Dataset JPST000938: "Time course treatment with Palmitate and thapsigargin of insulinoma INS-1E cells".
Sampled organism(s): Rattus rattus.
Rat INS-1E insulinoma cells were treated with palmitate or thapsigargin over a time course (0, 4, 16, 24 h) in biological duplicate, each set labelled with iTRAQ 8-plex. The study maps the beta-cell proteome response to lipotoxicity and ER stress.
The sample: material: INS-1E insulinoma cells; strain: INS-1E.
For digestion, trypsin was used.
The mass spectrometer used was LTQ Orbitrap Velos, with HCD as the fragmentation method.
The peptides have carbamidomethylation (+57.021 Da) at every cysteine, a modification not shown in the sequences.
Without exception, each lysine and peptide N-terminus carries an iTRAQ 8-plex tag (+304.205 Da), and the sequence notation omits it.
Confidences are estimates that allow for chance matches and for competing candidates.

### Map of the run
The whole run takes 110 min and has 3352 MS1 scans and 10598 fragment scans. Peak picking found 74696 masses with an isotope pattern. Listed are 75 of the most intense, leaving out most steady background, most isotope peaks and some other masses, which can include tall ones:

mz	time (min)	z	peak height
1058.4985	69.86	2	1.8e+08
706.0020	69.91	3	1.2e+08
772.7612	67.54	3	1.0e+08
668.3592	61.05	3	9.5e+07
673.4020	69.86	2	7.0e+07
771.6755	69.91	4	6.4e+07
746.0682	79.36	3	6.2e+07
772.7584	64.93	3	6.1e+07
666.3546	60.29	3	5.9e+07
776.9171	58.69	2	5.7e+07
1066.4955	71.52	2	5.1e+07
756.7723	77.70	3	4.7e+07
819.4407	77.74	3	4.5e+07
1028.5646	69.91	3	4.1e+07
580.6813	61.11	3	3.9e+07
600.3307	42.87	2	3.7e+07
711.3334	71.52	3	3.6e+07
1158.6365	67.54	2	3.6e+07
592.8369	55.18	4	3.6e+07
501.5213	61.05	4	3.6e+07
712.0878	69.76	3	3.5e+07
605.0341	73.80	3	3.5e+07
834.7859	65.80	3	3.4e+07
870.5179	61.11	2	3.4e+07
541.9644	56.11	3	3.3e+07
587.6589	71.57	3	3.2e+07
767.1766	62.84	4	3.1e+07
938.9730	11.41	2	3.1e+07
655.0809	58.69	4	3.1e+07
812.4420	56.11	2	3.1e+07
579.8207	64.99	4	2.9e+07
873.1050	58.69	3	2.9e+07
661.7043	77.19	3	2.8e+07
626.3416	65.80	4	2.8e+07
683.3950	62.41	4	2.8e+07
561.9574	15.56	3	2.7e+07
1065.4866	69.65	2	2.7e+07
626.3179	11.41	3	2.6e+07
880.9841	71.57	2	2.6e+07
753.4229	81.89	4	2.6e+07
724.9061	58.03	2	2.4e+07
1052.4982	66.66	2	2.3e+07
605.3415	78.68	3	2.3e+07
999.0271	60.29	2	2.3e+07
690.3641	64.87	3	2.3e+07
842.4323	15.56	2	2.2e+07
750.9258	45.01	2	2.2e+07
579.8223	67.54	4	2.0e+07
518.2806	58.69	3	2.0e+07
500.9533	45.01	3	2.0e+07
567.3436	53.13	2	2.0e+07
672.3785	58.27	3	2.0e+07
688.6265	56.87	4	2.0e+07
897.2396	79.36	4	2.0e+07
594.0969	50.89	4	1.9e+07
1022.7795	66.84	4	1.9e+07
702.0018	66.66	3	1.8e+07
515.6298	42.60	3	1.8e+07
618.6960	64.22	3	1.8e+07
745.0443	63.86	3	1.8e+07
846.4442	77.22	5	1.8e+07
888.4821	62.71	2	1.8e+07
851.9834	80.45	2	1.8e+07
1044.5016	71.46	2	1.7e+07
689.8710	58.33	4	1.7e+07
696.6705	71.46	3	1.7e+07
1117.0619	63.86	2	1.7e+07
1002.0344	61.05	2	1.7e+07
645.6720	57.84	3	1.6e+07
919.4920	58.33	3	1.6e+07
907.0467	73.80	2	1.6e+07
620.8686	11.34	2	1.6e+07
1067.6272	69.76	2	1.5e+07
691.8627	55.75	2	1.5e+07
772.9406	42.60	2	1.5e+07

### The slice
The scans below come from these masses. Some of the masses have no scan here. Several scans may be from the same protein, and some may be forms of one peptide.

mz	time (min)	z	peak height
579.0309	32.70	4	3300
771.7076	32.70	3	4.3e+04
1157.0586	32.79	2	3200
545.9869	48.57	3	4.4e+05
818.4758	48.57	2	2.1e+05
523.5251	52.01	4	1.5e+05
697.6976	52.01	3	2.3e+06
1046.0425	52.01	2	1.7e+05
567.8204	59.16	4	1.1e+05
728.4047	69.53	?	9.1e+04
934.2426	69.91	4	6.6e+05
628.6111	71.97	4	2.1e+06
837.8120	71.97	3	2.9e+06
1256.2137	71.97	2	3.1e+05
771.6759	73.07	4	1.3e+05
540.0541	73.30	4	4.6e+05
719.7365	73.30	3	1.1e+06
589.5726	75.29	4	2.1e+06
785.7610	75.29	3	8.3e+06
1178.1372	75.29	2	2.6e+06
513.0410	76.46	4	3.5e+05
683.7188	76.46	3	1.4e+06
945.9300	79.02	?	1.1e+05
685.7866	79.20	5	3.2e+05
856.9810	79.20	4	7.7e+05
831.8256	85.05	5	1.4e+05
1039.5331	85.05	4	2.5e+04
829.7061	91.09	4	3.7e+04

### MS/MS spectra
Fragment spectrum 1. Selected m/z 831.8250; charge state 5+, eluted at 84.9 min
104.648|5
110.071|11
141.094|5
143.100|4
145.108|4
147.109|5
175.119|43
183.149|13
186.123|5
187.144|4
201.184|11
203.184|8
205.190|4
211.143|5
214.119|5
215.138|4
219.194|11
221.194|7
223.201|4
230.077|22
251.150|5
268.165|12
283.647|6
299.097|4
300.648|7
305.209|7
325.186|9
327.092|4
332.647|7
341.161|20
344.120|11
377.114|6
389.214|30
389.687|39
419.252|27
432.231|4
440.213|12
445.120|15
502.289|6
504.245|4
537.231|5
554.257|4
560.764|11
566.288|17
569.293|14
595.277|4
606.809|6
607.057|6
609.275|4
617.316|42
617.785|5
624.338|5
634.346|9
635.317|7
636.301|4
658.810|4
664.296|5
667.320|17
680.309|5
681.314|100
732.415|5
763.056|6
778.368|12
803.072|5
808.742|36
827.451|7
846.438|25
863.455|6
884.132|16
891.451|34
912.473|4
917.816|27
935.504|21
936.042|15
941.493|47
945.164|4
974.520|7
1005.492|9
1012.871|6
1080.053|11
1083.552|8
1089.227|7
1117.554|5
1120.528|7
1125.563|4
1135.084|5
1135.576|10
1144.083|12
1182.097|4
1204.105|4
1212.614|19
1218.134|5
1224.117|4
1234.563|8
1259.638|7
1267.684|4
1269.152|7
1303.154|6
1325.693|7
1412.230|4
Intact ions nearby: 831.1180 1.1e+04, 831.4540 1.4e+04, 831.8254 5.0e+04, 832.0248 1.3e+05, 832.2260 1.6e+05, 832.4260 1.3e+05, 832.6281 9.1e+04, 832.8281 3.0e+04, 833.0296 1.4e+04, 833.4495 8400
Leading candidate: NM(ox)DPLNDNVATLLHQSSDRFVAELW(diox)KDVDR, fairly confident
Protein: Myosin-10 (Myh10, Q9JLT0, Rattus norvegicus)
Ion assignments:
* 175.12 = y1
* 389.21 = y3
* 504.25 = y4
* 1267.68 = y7
* 634.35 = y7(2+)
* 935.50 = y12(2+)
* 1080.05 = y15(2+)
* 1144.08 = y16(2+)
* 763.06 = y16(3+)
* 1212.61 = y17(2+)
* 808.74 = y17(3+)
* 1269.15 = y18(2+)
* 846.44 = y18(3+)
* 1325.69 = y19(2+)
* 884.13 = y19(3+)
* 917.82 = y20(3+)
* 941.49 = y21(3+)
* 974.52 = y22(3+)
* 419.25 = b1
* 566.29 = b2
* 681.31 = b3
* 778.37 = b4
* 891.45 = b5
* 1005.49 = b6
* 1120.53 = b7
* 1234.56 = b8
* 569.29 = y6-NH3(2+)
* 1135.58 = y16-NH3(2+)
* 1204.11 = y17-NH3(2+)
* 502.29 = b2-CH4SO
* 617.32 = b3-CH4SO
* 664.30 = b3-NH3
* 827.45 = b5-CH4SO
* 863.46 = a5
* 183.15 = int. PL-CO
* 186.12 = int. NV-CO
* 187.14 = int. TL-CO
* 211.14 = int. PL
* 214.12 = int. NV
* 215.14 = int. TL
* 230.08 = int. ND
* 251.15 = int. LH
* 325.19 = int. PLN
* 344.12 = int. NDN
* 440.21 = int. DPLN
* 554.26 = int. PLNDN
* 110.07 = imm. H
* 305.21 = cleaved tag

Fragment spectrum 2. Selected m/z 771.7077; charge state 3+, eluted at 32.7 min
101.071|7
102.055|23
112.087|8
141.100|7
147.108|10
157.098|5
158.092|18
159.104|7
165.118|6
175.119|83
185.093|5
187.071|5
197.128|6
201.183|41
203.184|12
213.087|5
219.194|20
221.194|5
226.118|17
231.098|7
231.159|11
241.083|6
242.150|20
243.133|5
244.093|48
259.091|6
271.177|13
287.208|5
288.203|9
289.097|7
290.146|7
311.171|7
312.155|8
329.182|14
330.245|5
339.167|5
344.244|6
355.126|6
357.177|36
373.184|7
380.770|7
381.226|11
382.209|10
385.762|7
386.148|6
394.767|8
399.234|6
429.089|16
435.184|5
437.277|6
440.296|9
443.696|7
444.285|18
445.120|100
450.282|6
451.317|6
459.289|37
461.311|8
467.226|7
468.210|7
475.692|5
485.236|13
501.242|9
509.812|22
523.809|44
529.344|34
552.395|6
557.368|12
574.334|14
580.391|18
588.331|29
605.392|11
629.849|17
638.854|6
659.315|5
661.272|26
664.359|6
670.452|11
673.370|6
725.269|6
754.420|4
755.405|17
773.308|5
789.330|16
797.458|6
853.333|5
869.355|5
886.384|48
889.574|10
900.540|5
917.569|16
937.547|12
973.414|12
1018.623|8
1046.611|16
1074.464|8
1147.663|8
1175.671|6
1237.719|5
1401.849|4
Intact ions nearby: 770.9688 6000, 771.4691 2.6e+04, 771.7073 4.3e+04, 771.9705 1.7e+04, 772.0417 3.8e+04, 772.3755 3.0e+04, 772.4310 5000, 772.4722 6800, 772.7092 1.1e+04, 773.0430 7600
Leading candidate: RILTEEETSPQCQM(ox)DR, confident
Protein: NCK interacting protein with SH3 domain (Nckipsd, D3ZWX4, Rattus norvegicus)
Ion assignments:
* 175.12 = y1
* 290.15 = y2
* 725.27 = y5
* 853.33 = y6
* 475.69 = y7(2+)
* 461.31 = b1
* 231.16 = b1(2+)
* 344.24 = b3(2+)
* 394.77 = b4(2+)
* 917.57 = b5
* 459.29 = b5(2+)
* 1046.61 = b6
* 523.81 = b6(2+)
* 588.33 = b7(2+)
* 638.85 = b8(2+)
* 158.09 = y1-NH3
* 373.18 = y3-CH4SO
* 501.24 = y4-CH4SO
* 661.27 = y5-CH4SO
* 789.33 = y6-CH4SO
* 886.38 = y7-CH4SO
* 443.70 = y7-CH4SO(2+)
* 973.41 = y8-CH4SO
* 1074.46 = y9-CH4SO
* 557.37 = b2-NH3
* 670.45 = b3-NH3
* 385.76 = b4-H2O(2+)
* 900.54 = b5-NH3
* 450.28 = b5-H2O(2+)
* 629.85 = b8-H2O(2+)
* 673.37 = b9-H2O(2+)
* 889.57 = a5
* 1018.62 = a6
* 386.15 = int. PQC
* 101.07 = imm. Q
* 102.06 = imm. E
* 112.09 = imm. R-NH3

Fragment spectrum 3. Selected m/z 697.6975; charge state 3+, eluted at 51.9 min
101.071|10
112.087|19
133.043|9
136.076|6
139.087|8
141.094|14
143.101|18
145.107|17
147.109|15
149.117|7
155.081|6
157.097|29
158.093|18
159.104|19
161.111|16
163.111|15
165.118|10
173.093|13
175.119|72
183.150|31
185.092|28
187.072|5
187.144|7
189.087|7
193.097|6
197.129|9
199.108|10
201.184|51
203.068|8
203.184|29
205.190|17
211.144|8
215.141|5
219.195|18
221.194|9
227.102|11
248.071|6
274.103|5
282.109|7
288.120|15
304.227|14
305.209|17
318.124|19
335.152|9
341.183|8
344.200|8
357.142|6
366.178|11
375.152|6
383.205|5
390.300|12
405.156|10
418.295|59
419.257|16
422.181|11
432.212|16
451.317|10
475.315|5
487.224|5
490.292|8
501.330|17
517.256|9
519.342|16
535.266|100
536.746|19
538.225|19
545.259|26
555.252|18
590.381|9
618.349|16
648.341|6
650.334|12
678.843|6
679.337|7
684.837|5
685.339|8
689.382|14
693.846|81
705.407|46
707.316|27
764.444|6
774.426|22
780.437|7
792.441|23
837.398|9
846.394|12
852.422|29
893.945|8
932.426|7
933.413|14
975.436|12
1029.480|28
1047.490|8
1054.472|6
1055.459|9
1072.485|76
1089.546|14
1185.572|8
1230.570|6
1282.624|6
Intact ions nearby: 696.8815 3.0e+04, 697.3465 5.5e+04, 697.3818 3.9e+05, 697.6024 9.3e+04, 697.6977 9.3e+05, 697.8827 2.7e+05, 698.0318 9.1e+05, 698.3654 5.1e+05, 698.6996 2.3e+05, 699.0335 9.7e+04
Leading candidate: LTADSPIPERGDLSCR, confident
Protein: Exostosin glycosyltransferase 2 (Ext2, A0A0G2KAH7, Rattus norvegicus)
Ion assignments:
* 175.12 = y1
* 335.15 = y2
* 422.18 = y3
* 535.27 = y4
* 707.32 = y6
* 432.21 = y7(2+)
* 545.26 = y9(2+)
* 650.33 = y11(2+)
* 693.85 = y12(2+)
* 837.40 = y15(2+)
* 418.30 = b1
* 519.34 = b2
* 590.38 = b3
* 705.41 = b4
* 792.44 = b5
* 158.09 = y1-NH3
* 318.12 = y2-NH3
* 405.16 = y3-NH3
* 517.26 = y4-H2O
* 846.39 = y7-NH3
* 975.44 = y8-NH3
* 1072.49 = y9-NH3
* 536.75 = y9-NH3(2+)
* 1185.57 = y10-NH3
* 1282.62 = y11-NH3
* 684.84 = y12-H2O(2+)
* 685.34 = y12-NH3(2+)
* 501.33 = b2-H2O
* 774.43 = b5-H2O
* 390.30 = a1
* 764.44 = a5
* 155.08 = int. TA-H2O
* 157.10 = int. SP-CO
* 173.09 = int. TA
* 183.15 = int. PI-CO
* 185.09 = int. SP
* 187.07 = int. AD
* 199.11 = int. PE-CO
* 203.07 = int. DS
* 211.14 = int. PI
* 227.10 = int. PE
* 248.07 = int. SC
* 274.10 = int. ADS
* 288.12 = int. TAD
* 375.15 = int. TADS
* 383.21 = int. PER
* 555.25 = int. PERGD
* 112.09 = imm. R-NH3
* 133.04 = imm. C(cam)
* 305.21 = cleaved tag

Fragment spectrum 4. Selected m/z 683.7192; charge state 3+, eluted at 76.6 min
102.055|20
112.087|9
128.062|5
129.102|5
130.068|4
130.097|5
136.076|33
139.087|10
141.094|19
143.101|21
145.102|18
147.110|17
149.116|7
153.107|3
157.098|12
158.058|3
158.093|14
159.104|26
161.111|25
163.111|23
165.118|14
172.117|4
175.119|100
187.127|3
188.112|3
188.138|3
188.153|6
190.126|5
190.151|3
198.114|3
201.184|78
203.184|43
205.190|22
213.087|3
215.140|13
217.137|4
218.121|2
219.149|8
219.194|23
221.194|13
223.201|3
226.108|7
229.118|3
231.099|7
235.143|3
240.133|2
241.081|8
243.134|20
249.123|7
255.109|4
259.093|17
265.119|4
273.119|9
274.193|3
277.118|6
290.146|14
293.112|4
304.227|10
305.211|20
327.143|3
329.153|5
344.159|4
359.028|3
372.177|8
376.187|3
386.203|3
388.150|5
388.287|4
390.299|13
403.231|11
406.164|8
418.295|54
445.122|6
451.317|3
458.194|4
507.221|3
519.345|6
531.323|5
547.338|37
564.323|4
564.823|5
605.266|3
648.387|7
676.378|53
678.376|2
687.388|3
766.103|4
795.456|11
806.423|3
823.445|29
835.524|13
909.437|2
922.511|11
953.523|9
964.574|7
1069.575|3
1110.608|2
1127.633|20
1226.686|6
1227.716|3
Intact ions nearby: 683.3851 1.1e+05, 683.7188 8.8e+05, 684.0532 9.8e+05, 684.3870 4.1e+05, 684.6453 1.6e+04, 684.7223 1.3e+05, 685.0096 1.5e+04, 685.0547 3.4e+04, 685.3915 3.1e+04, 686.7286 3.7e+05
Leading candidate: IEEFVYEKLDR, confident
Protein: Endophilin-B1 (Sh3glb1, Q6AYE2, Rattus norvegicus)
Ion assignments:
* 175.12 = y1
* 290.15 = y2
* 403.23 = y3
* 835.52 = y4
* 964.57 = y5
* 1127.63 = y6
* 564.32 = y6(2+)
* 1226.69 = y7
* 687.39 = y8(2+)
* 418.30 = b1
* 547.34 = b2
* 676.38 = b3
* 823.45 = b4
* 922.51 = b5
* 158.09 = y1-NH3
* 273.12 = y2-NH3
* 386.20 = y3-NH3
* 1110.61 = y6-NH3
* 678.38 = y8-H2O(2+)
* 390.30 = a1
* 519.35 = a2
* 648.39 = a3
* 795.46 = a4
* 376.19 = int. EFV
* 388.15 = int. EEF-H2O
* 406.16 = int. EEF
* 102.06 = imm. E
* 112.09 = imm. R-NH3
* 136.08 = imm. Y
* 305.21 = cleaved tag
* 564.82 = y6(2+) isotope

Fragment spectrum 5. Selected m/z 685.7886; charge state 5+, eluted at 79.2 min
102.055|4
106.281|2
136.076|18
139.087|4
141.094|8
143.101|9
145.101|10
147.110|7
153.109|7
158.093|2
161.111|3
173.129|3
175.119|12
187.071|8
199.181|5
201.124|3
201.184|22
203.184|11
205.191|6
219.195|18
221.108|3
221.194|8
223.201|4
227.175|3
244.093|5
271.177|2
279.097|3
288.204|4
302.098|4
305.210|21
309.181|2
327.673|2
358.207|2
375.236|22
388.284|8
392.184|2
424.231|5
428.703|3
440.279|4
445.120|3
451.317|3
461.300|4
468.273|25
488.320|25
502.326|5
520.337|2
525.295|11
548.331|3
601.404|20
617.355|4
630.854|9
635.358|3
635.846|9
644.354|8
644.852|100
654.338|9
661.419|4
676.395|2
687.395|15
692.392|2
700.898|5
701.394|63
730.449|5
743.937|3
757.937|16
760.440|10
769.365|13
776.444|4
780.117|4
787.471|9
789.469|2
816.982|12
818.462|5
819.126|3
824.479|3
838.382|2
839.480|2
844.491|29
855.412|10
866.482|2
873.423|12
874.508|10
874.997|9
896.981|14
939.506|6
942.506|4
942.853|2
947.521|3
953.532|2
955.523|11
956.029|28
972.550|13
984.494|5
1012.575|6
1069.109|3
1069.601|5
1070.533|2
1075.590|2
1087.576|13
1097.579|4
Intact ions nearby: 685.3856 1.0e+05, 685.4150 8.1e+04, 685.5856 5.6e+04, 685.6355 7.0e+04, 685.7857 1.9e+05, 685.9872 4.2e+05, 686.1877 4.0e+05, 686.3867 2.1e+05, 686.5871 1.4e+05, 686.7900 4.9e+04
Leading candidate: YGEDSKLIYDLKDQGGELLSLR, confident
Protein: Histidine--tRNA ligase, cytoplasmic (Hars1, Q4QQV4, Rattus norvegicus)
Ion assignments:
* 175.12 = y1
* 288.20 = y2
* 375.24 = y3
* 488.32 = y4
* 601.40 = y5
* 730.45 = y6
* 787.47 = y7
* 844.49 = y8
* 972.55 = y9
* 1087.58 = y10
* 760.44 = y11(2+)
* 816.98 = y12(2+)
* 874.51 = y13(2+)
* 956.03 = y14(2+)
* 1012.58 = y15(2+)
* 1069.11 = y16(2+)
* 468.27 = b1
* 525.30 = b2
* 654.34 = b3
* 769.37 = b4
* 644.85 = b6(2+)
* 701.39 = b7(2+)
* 757.94 = b8(2+)
* 839.48 = b9(2+)
* 896.98 = b10(2+)
* 953.53 = b11(2+)
* 780.12 = b12(3+)
* 818.46 = b13(3+)
* 158.09 = y1-NH3
* 271.18 = y2-NH3
* 358.21 = y3-NH3
* 955.52 = y9-NH3
* 1070.53 = y10-NH3
* 947.52 = y14-NH3(2+)
* 838.38 = b5-H2O
* 635.85 = b6-H2O(2+)
* 692.39 = b7-H2O(2+)
* 440.28 = a1
* 173.13 = int. LS-CO
* 187.07 = int. GE
* 199.18 = int. LI-CO
* 201.12 = int. LS
* 227.18 = int. LI
* 244.09 = int. DQ
* 279.10 = int. YD
* 302.10 = int. GED
* 392.18 = int. IYD
* 502.33 = int. SK-H2O
* 520.34 = int. SK
* 548.33 = int. KD
* 617.36 = int. DSK-H2O
* 635.36 = int. DSK
* 661.42 = int. DLK
* 676.40 = int. KDQ
* 776.44 = int. DLKD
* 789.47 = int. LKDQ
* 824.48 = int. YDLK
* 102.06 = imm. E
* 136.08 = imm. Y
* 305.21 = cleaved tag
* 875.00 = y13(2+) isotope
* 1069.60 = y16(2+) isotope

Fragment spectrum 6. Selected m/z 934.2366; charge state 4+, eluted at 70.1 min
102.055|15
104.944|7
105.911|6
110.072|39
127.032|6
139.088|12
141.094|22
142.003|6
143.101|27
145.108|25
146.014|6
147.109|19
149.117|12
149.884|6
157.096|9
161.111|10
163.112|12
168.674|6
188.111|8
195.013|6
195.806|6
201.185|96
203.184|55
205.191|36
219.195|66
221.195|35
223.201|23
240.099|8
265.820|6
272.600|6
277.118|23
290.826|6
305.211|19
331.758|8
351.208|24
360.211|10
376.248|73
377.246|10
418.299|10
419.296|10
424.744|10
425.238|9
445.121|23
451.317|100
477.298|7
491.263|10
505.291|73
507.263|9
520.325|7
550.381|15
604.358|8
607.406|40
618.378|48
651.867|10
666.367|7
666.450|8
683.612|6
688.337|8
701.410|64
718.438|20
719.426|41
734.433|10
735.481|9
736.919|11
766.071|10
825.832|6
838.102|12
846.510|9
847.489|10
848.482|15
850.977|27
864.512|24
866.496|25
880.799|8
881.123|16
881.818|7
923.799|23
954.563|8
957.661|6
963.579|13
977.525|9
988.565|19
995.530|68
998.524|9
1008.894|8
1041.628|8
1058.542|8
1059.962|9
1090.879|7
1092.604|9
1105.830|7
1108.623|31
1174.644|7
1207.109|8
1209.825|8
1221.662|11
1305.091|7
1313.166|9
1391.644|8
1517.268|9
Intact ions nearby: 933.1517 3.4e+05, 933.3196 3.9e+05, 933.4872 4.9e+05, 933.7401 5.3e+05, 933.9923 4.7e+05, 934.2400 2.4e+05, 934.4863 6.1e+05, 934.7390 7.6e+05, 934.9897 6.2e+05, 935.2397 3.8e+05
Leading candidate: unidentified

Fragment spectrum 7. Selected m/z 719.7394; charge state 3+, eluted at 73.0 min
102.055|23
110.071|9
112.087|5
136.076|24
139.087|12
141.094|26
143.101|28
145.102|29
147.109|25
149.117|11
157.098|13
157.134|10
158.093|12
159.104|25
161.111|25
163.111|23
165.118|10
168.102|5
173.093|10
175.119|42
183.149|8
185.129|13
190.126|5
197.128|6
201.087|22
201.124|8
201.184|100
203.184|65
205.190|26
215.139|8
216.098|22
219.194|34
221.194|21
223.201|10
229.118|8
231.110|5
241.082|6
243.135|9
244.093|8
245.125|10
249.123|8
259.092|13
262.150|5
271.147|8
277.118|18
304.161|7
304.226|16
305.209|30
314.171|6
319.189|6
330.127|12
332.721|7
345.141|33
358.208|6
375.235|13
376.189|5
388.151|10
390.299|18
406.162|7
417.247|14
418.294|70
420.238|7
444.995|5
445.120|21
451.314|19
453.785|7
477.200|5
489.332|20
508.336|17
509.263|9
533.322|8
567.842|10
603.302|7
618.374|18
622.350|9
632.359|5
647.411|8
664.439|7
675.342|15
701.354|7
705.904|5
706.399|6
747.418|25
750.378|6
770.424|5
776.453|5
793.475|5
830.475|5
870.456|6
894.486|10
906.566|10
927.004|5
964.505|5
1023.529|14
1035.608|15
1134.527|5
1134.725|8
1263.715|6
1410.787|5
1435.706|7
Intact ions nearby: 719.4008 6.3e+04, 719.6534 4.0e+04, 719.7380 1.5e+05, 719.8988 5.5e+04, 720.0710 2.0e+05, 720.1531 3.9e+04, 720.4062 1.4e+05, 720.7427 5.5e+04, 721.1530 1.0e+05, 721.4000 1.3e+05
Leading candidate: IAEEFEVELERGK, confident
Protein: Pyruvate carboxylase, mitochondrial (Pc, P52873, Rattus norvegicus)
Ion assignments:
* 451.31 = y1
* 508.34 = y2
* 664.44 = y3
* 332.72 = y3(2+)
* 793.48 = y4
* 906.57 = y5
* 453.79 = y5(2+)
* 1035.61 = y6
* 567.84 = y7(2+)
* 1263.72 = y8
* 632.36 = y8(2+)
* 1410.79 = y9
* 705.90 = y9(2+)
* 770.42 = y10(2+)
* 870.46 = y12(2+)
* 418.29 = b1
* 489.33 = b2
* 618.37 = b3
* 747.42 = b4
* 894.49 = b5
* 1023.53 = b6
* 647.41 = y3-NH3
* 776.45 = y4-NH3
* 390.30 = a1
* 330.13 = int. AEE
* 376.19 = int. FEV
* 388.15 = int. EEF-H2O
* 406.16 = int. EEF
* 477.20 = int. AEEF
* 102.06 = imm. E
* 112.09 = imm. R-NH3
* 305.21 = cleaved tag
* 706.40 = y9(2+) isotope

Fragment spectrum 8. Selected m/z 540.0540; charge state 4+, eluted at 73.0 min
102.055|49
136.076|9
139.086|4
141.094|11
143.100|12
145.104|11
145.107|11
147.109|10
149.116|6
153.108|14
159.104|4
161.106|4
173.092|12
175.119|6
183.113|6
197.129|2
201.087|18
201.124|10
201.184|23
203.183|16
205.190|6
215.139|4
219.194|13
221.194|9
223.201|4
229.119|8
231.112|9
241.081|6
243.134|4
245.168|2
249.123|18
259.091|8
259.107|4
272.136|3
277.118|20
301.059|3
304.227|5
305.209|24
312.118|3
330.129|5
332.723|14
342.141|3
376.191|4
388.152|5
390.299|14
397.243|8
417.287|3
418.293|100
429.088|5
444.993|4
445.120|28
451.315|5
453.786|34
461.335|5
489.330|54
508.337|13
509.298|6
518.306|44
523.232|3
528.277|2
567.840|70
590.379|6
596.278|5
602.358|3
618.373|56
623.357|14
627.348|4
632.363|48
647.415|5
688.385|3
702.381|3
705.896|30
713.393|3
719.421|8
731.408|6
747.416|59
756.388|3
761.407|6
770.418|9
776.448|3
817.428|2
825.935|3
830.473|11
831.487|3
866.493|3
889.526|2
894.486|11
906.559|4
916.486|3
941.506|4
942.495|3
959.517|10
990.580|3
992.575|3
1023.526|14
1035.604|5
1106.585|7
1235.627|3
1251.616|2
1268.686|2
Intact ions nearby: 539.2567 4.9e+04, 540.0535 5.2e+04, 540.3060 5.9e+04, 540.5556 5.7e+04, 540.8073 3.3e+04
Same neutral mass as scan 7, at another charge and at about the same time. Recurring here: scan 7's y3(2+), y5, y5(2+), y6, y7(2+), y8(2+), y9(2+) and y10(2+).
Leading candidate: IAEEFEVELERGK, confident
Protein: Pyruvate carboxylase, mitochondrial (Pc, P52873, Rattus norvegicus)
Ion assignments:
* 451.32 = y1
* 508.34 = y2
* 332.72 = y3(2+)
* 397.24 = y4(2+)
* 906.56 = y5
* 453.79 = y5(2+)
* 1035.60 = y6
* 518.31 = y6(2+)
* 567.84 = y7(2+)
* 632.36 = y8(2+)
* 705.90 = y9(2+)
* 770.42 = y10(2+)
* 418.29 = b1
* 489.33 = b2
* 618.37 = b3
* 747.42 = b4
* 894.49 = b5
* 1023.53 = b6
* 647.42 = y3-NH3
* 776.45 = y4-NH3
* 509.30 = y6-H2O(2+)
* 623.36 = y8-H2O(2+)
* 761.41 = y10-H2O(2+)
* 825.94 = y11-H2O(2+)
* 390.30 = a1
* 461.34 = a2
* 590.38 = a3
* 719.42 = a4
* 866.49 = a5
* 173.09 = int. AE-CO
* 201.09 = int. AE
* 201.12 = int. EV-CO
* 215.14 = int. EL-CO
* 229.12 = int. EV
* 241.08 = int. EE-H2O
* 243.13 = int. EL
* 249.12 = int. EF-CO
* 259.09 = int. EE
* 259.11 = int. EF-H2O
* 277.12 = int. EF
* 312.12 = int. AEE-H2O
* 330.13 = int. AEE
* 376.19 = int. FEV
* 528.28 = int. ELER
* 102.06 = imm. E
* 305.21 = cleaved tag

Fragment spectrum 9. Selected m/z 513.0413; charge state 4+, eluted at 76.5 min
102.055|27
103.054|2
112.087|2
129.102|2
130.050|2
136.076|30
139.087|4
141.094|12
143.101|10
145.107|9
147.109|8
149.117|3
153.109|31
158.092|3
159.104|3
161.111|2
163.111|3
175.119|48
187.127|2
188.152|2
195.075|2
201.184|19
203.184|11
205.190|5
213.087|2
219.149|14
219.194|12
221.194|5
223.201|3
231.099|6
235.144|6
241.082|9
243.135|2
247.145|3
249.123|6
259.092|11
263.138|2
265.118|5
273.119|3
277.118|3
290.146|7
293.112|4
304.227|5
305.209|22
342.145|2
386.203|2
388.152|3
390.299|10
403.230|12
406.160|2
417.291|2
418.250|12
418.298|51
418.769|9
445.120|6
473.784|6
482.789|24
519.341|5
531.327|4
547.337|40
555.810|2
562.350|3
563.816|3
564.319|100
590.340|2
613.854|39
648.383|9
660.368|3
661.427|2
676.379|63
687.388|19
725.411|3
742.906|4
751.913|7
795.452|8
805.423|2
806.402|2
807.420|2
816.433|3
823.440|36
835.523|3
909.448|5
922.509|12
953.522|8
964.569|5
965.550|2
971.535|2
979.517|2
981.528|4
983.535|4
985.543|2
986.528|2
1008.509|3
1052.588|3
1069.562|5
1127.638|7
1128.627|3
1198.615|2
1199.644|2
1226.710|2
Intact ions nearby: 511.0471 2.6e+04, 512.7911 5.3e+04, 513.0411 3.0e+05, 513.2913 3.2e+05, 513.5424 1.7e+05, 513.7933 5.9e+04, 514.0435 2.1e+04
The same neutral mass as scan 4, at another charge and at about the same time. Shared peaks include that scan's y2, y3, y4, y5, y6, y6(2+), y7 and y8(2+).
Leading candidate: IEEFVYEKLDR, confident
Protein: Endophilin-B1 (Sh3glb1, Q6AYE2, Rattus norvegicus)
Ion assignments:
* 175.12 = y1
* 290.15 = y2
* 403.23 = y3
* 835.52 = y4
* 964.57 = y5
* 482.79 = y5(2+)
* 1127.64 = y6
* 564.32 = y6(2+)
* 1226.71 = y7
* 613.85 = y7(2+)
* 687.39 = y8(2+)
* 751.91 = y9(2+)
* 816.43 = y10(2+)
* 418.30 = b1
* 547.34 = b2
* 676.38 = b3
* 823.44 = b4
* 922.51 = b5
* 158.09 = y1-NH3
* 273.12 = y2-NH3
* 386.20 = y3-NH3
* 473.78 = y5-H2O(2+)
* 555.81 = y6-NH3(2+)
* 742.91 = y9-H2O(2+)
* 807.42 = y10-H2O(2+)
* 390.30 = a1
* 519.34 = a2
* 648.38 = a3
* 795.45 = a4
* 219.15 = int. FV-CO
* 231.10 = int. EE-CO
* 235.14 = int. VY-CO
* 241.08 = int. EE-H2O
* 247.15 = int. FV
* 249.12 = int. EF-CO
* 259.09 = int. EE
* 263.14 = int. VY
* 265.12 = int. YE-CO
* 277.12 = int. EF
* 293.11 = int. YE
* 388.15 = int. EEF-H2O
* 406.16 = int. EEF
* 562.35 = int. EK
* 725.41 = int. YEK
* 102.06 = imm. E
* 112.09 = imm. R-NH3
* 136.08 = imm. Y
* 305.21 = cleaved tag
* 1128.63 = y6 isotope

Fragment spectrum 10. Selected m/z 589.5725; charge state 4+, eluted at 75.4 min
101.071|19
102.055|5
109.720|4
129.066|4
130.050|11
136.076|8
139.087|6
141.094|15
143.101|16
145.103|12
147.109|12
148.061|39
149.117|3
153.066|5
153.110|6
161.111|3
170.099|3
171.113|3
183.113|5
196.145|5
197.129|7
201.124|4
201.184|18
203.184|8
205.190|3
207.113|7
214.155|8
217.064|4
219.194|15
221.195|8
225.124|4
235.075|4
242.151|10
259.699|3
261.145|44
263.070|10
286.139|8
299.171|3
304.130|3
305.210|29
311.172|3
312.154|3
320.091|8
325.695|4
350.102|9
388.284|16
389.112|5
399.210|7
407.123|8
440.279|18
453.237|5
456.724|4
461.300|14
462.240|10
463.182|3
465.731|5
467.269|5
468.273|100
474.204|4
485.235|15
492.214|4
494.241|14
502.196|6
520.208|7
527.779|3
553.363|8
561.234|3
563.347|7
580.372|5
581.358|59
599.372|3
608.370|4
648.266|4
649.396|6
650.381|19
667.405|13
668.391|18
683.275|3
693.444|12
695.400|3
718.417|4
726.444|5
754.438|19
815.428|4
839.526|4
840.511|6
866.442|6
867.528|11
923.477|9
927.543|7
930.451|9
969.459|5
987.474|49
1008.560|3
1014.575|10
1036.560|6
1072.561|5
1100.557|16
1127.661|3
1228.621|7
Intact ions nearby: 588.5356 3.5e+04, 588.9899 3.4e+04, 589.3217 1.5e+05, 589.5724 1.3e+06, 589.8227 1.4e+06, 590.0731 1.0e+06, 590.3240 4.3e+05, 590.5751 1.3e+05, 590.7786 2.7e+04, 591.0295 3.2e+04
Leading candidate: YLSM(ox)DGLQISSFKLE, confident
Protein: Galectin-2 (Lgals2, Q9Z144, Rattus norvegicus)
Ion assignments:
* 148.06 = y1
* 261.15 = y2
* 693.44 = y3
* 840.51 = y4
* 927.54 = y5
* 1014.58 = y6
* 1127.66 = y7
* 468.27 = b1
* 581.36 = b2
* 668.39 = b3
* 815.43 = b4
* 930.45 = b5
* 987.47 = b6
* 1100.56 = b7
* 1228.62 = b8
* 130.05 = y1-H2O
* 563.35 = b2-H2O
* 650.38 = b3-H2O
* 866.44 = b5-CH4SO
* 923.48 = b6-CH4SO
* 969.46 = b6-H2O
* 1036.56 = b7-CH4SO
* 440.28 = a1
* 553.36 = a2
* 1072.56 = a7
* 171.11 = int. GL
* 183.11 = int. LS-H2O
* 201.12 = int. LS
* 214.16 = int. LQ-CO
* 217.06 = int. SM(ox)-H2O
* 235.08 = int. SM(ox)
* 242.15 = int. LQ
* 263.07 = int. M(ox)D
* 286.14 = int. DGL
* 299.17 = int. GLQ
* 320.09 = int. M(ox)DG
* 350.10 = int. SM(ox)D
* 407.12 = int. SM(ox)DG
* 463.18 = int. LSM(ox)D
* 580.37 = int. FK
* 649.40 = int. SFK-H2O
* 667.41 = int. SFK
* 754.44 = int. SSFK
* 101.07 = imm. Q
* 102.06 = imm. E
* 136.08 = imm. Y
* 305.21 = cleaved tag

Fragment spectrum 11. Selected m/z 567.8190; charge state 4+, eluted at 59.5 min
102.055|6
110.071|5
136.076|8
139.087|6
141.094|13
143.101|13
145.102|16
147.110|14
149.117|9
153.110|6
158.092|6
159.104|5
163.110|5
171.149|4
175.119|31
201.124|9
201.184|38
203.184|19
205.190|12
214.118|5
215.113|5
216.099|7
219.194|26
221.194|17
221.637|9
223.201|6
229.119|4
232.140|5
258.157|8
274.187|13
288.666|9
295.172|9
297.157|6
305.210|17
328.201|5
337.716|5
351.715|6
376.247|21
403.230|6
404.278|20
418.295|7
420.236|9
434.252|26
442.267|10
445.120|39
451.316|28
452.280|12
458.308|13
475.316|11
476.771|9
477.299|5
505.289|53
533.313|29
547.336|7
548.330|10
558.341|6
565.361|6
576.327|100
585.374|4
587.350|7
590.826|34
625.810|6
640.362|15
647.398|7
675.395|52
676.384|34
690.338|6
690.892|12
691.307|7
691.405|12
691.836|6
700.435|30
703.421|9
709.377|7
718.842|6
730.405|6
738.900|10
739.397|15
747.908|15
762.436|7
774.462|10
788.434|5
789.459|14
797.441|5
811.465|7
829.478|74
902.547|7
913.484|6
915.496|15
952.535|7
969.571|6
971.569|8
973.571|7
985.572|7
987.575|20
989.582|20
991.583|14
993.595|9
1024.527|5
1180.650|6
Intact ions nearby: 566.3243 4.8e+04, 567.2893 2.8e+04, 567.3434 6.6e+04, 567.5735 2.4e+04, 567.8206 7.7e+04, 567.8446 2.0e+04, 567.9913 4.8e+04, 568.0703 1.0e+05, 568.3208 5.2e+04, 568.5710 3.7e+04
Leading candidate: AEAVVNTVDISEREK, confident
Protein: pre-rRNA 2'-O-ribose RNA methyltransferase FTSJ3 (Ftsj3, Q5RJT2, Rattus norvegicus)
Ion assignments:
* 451.32 = y1
* 952.54 = y5
* 476.77 = y5(2+)
* 533.31 = y6(2+)
* 1180.65 = y7
* 590.83 = y7(2+)
* 640.36 = y8(2+)
* 690.89 = y9(2+)
* 747.91 = y10(2+)
* 797.44 = y11(2+)
* 376.25 = b1
* 505.29 = b2
* 576.33 = b3
* 675.40 = b4
* 774.46 = b5
* 738.90 = y10-H2O(2+)
* 739.40 = y10-NH3(2+)
* 788.43 = y11-H2O(2+)
* 477.30 = a2
* 548.33 = a3
* 647.40 = a4
* 102.06 = imm. E
* 305.21 = cleaved tag
* 691.41 = y9(2+) isotope

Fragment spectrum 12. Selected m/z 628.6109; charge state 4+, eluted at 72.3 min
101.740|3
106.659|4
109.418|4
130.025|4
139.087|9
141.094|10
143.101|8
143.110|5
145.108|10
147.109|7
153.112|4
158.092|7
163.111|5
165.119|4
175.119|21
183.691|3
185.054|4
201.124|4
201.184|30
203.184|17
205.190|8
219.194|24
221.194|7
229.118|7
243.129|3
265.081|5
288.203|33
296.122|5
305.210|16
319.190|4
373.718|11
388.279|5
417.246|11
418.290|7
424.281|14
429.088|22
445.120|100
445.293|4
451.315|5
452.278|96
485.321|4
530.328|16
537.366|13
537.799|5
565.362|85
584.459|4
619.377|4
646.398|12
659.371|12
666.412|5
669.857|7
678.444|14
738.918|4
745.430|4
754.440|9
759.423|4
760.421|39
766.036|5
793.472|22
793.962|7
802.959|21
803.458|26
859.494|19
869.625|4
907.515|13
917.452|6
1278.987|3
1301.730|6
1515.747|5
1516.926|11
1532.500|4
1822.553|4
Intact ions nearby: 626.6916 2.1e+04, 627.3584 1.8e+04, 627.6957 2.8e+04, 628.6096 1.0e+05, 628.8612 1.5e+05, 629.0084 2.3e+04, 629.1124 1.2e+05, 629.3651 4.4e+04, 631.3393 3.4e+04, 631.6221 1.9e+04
Leading candidate: FLIDNPSEKVTEIELR, confident
Protein: Cleavage and polyadenylation specificity factor subunit 2 (Cpsf2, A0A0G2KA08, Rattus norvegicus)
Ion assignments:
* 175.12 = y1
* 288.20 = y2
* 417.25 = y3
* 530.33 = y4
* 659.37 = y5
* 760.42 = y6
* 859.49 = y7
* 646.40 = y8(2+)
* 754.44 = y10(2+)
* 802.96 = y11(2+)
* 452.28 = b1
* 565.36 = b2
* 678.44 = b3
* 793.47 = b4
* 907.52 = b5
* 158.09 = y1-NH3
* 745.43 = y10-H2O(2+)
* 793.96 = y11-H2O(2+)
* 424.28 = a1
* 537.37 = a2
* 201.12 = int. VT
* 229.12 = int. ID
* 243.13 = int. EI
* 305.21 = cleaved tag
* 803.46 = y11(2+) isotope

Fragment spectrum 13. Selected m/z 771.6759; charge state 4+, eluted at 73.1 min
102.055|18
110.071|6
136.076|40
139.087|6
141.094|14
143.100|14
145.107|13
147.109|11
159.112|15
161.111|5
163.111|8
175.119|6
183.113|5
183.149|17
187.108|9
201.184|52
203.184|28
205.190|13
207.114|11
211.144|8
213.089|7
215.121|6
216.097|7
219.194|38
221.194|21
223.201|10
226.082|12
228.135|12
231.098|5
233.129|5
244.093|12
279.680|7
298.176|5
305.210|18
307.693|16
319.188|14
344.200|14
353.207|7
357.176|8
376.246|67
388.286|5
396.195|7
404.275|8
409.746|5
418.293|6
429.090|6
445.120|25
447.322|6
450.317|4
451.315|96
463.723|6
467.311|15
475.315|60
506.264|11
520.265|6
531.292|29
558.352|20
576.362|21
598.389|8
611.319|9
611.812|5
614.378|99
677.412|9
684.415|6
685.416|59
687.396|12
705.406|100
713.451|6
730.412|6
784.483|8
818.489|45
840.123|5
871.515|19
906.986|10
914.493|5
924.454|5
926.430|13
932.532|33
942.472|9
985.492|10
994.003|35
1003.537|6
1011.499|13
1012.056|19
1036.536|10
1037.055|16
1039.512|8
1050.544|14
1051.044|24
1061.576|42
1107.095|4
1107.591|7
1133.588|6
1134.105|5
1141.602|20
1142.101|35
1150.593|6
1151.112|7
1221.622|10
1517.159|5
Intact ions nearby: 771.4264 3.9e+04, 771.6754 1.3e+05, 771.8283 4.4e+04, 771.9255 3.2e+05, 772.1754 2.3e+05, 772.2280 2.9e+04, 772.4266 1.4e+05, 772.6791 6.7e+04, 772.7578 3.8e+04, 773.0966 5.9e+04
Leading candidate: AVTELNEPLSNEDRNLLSVAYK, confident
Protein: 14-3-3 protein eta (Ywhah, P68511, Rattus norvegicus)
Ion assignments:
* 451.32 = y1
* 614.38 = y2
* 307.69 = y2(2+)
* 685.42 = y3
* 784.48 = y4
* 871.52 = y5
* 684.42 = y9(2+)
* 906.99 = y13(2+)
* 1012.06 = y15(2+)
* 1133.59 = y17(2+)
* 376.25 = b1
* 475.32 = b2
* 576.36 = b3
* 705.41 = b4
* 818.49 = b5
* 932.53 = b6
* 1061.58 = b7
* 994.00 = b15(2+)
* 1050.54 = b16(2+)
* 1107.10 = b17(2+)
* 1150.59 = b18(2+)
* 1003.54 = y15-NH3(2+)
* 558.35 = b3-H2O
* 687.40 = b4-H2O
* 1141.60 = b8-NH3
* 985.49 = b15-NH3(2+)
* 447.32 = a2
* 677.41 = a4
* 159.11 = int. SV-CO
* 183.15 = int. PL-CO
* 187.11 = int. SV
* 211.14 = int. PL
* 213.09 = int. TE-H2O
* 216.10 = int. NE-CO
* 226.08 = int. NE-H2O
* 228.14 = int. LN
* 231.10 = int. TE
* 244.09 = int. NE
* 298.18 = int. PLS
* 357.18 = int. ELN
* 102.06 = imm. E
* 136.08 = imm. Y
* 305.21 = cleaved tag
* 1051.04 = b16(2+) isotope
* 1107.59 = b17(2+) isotope
* 1134.11 = y17(2+) isotope
* 1151.11 = b18(2+) isotope

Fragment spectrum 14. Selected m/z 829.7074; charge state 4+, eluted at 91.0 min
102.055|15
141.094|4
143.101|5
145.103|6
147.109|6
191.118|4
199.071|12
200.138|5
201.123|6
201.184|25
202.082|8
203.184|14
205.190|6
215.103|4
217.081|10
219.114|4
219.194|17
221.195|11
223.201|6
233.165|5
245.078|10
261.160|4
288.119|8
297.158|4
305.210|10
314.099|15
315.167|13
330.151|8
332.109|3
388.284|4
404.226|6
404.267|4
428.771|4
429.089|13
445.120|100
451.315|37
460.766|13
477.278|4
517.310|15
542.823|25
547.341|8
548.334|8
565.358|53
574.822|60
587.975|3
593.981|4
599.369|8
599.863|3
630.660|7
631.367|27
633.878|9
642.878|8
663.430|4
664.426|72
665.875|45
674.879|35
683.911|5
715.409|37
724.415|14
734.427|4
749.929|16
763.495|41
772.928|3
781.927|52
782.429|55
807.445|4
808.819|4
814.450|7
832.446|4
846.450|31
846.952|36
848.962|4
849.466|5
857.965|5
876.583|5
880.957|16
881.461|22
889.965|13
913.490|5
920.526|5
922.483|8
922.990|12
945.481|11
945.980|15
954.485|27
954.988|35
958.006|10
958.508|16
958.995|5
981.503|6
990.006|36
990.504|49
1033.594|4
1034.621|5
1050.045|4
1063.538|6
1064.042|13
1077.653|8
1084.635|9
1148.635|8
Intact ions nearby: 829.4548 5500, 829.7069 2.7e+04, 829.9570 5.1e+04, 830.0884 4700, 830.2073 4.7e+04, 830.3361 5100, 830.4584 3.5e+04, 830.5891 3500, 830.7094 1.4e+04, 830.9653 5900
Leading candidate: RM(ox)AQLLDLSVDESEAFLSNLVVNK, confident
Protein: 26S proteasome non-ATPase regulatory subunit 12 (Psmd12, Q5XIC6, Rattus norvegicus)
Ion assignments:
* 451.32 = y1
* 565.36 = y2
* 664.43 = y3
* 763.50 = y4
* 876.58 = y5
* 1077.65 = y7
* 807.45 = b4
* 404.23 = b4(2+)
* 920.53 = b5
* 460.77 = b5(2+)
* 517.31 = b6(2+)
* 1148.64 = b7
* 574.82 = b7(2+)
* 631.37 = b8(2+)
* 674.88 = b9(2+)
* 724.42 = b10(2+)
* 781.93 = b11(2+)
* 846.45 = b12(2+)
* 889.97 = b13(2+)
* 954.49 = b14(2+)
* 990.01 = b15(2+)
* 1063.54 = b16(2+)
* 547.34 = y2-H2O
* 548.33 = y2-NH3
* 1084.64 = b7-CH4SO
* 665.88 = b9-H2O(2+)
* 715.41 = b10-H2O(2+)
* 772.93 = b11-H2O(2+)
* 880.96 = b13-H2O(2+)
* 881.46 = b13-NH3(2+)
* 945.48 = b14-H2O(2+)
* 945.98 = b14-NH3(2+)
* 191.12 = int. AF-CO
* 199.07 = int. ES-H2O
* 201.12 = int. LS
* 202.08 = int. SN
* 215.10 = int. VD
* 217.08 = int. ES
* 219.11 = int. AF
* 233.17 = int. FL-CO
* 245.08 = int. DE
* 261.16 = int. FL
* 288.12 = int. SEA
* 297.16 = int. LSN-H2O
* 314.10 = int. DES-H2O
* 315.17 = int. LSN
* 332.11 = int. DES
* 102.06 = imm. E
* 305.21 = cleaved tag
* 782.43 = b11(2+) isotope
* 846.95 = b12(2+) isotope
* 954.99 = b14(2+) isotope
* 990.50 = b15(2+) isotope
* 1064.04 = b16(2+) isotope

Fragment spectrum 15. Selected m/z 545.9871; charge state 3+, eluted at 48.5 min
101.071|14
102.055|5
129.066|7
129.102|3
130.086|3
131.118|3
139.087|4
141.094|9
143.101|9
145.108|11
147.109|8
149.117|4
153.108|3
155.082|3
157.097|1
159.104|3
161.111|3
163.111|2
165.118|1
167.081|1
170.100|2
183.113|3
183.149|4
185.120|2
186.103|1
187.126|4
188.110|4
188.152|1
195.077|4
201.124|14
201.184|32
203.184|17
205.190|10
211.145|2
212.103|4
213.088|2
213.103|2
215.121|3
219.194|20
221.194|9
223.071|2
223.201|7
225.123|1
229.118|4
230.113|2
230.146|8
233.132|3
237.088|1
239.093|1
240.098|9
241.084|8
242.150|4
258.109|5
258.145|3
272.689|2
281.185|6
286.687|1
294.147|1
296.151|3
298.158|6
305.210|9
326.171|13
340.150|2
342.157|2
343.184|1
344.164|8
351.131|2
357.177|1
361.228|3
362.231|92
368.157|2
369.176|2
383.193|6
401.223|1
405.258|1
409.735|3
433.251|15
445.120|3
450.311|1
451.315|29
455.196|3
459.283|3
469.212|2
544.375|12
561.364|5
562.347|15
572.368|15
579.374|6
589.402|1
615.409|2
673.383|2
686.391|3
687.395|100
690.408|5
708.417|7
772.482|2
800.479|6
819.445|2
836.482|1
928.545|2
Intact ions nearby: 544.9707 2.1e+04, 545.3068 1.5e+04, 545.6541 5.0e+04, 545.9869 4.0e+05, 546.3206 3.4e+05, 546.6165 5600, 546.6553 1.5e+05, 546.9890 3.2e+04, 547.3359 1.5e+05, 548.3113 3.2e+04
Leading candidate: GPLDLQEQK, confident
Protein: Cullin-7 (Cul7, D3ZEF4, Rattus norvegicus)
Ion assignments:
* 451.32 = y1
* 579.37 = y2
* 708.42 = y3
* 836.48 = y4
* 362.23 = b1
* 459.28 = b2
* 572.37 = b3
* 687.40 = b4
* 800.48 = b5
* 928.55 = b6
* 561.36 = y2-H2O
* 562.35 = y2-NH3
* 690.41 = y3-H2O
* 819.45 = y4-NH3
* 409.74 = y4-H2O(2+)
* 544.38 = a3
* 772.48 = a5
* 183.15 = int. PL-CO
* 201.12 = int. LD-CO
* 211.15 = int. PL
* 229.12 = int. LD
* 230.11 = int. QE-CO
* 240.10 = int. QE-H2O
* 242.15 = int. LQ
* 258.11 = int. QE
* 326.17 = int. PLD
* 357.18 = int. DLQ
* 101.07 = imm. Q
* 102.06 = imm. E
* 305.21 = cleaved tag

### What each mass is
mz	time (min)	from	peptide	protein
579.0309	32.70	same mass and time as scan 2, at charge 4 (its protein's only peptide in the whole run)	RILTEEETSPQCQM(ox)DR	Nckipsd (rests on one peptide)
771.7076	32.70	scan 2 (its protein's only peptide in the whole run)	RILTEEETSPQCQM(ox)DR	Nckipsd (rests on one peptide)
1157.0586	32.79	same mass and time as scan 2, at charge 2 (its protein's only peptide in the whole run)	RILTEEETSPQCQM(ox)DR	Nckipsd (rests on one peptide)
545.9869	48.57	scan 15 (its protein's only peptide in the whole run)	GPLDLQEQK	Cul7 (rests on one peptide)
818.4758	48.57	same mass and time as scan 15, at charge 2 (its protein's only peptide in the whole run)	GPLDLQEQK	Cul7 (rests on one peptide)
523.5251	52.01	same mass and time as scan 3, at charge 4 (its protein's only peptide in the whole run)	LTADSPIPERGDLSCR	Ext2 (rests on one peptide)
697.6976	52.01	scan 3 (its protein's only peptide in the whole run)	LTADSPIPERGDLSCR	Ext2 (rests on one peptide)
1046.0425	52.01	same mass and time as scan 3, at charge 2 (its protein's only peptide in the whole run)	LTADSPIPERGDLSCR	Ext2 (rests on one peptide)
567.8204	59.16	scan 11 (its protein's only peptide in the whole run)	AEAVVNTVDISEREK	Ftsj3 (rests on one peptide)
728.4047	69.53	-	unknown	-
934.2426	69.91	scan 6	unknown	-
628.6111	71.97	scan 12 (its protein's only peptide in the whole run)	FLIDNPSEKVTEIELR	Cpsf2 (rests on one peptide)
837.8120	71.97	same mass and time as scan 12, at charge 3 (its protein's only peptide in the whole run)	FLIDNPSEKVTEIELR	Cpsf2 (rests on one peptide)
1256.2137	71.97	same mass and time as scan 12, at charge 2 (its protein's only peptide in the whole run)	FLIDNPSEKVTEIELR	Cpsf2 (rests on one peptide)
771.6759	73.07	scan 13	AVTELNEPLSNEDRNLLSVAYK	Ywhah
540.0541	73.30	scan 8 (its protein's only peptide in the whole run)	IAEEFEVELERGK	Pc (rests on one peptide)
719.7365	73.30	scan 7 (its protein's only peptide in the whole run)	IAEEFEVELERGK	Pc (rests on one peptide)
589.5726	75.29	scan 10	YLSM(ox)DGLQISSFKLE	Lgals2
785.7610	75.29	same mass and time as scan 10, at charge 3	YLSM(ox)DGLQISSFKLE	Lgals2
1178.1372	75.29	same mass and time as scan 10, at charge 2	YLSM(ox)DGLQISSFKLE	Lgals2
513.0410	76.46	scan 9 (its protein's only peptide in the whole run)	IEEFVYEKLDR	Sh3glb1 (rests on one peptide)
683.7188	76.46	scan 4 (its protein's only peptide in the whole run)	IEEFVYEKLDR	Sh3glb1 (rests on one peptide)
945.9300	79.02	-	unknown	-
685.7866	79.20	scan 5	YGEDSKLIYDLKDQGGELLSLR	Hars1
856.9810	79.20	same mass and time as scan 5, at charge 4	YGEDSKLIYDLKDQGGELLSLR	Hars1
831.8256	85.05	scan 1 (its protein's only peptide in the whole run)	NM(ox)DPLNDNVATLLHQSSDRFVAELW(diox)KDVDR	Myh10 (rests on one peptide)
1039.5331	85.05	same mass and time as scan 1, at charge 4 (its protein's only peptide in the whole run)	NM(ox)DPLNDNVATLLHQSSDRFVAELW(diox)KDVDR	Myh10 (rests on one peptide)
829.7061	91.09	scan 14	RM(ox)AQLLDLSVDESEAFLSNLVVNK	Psmd12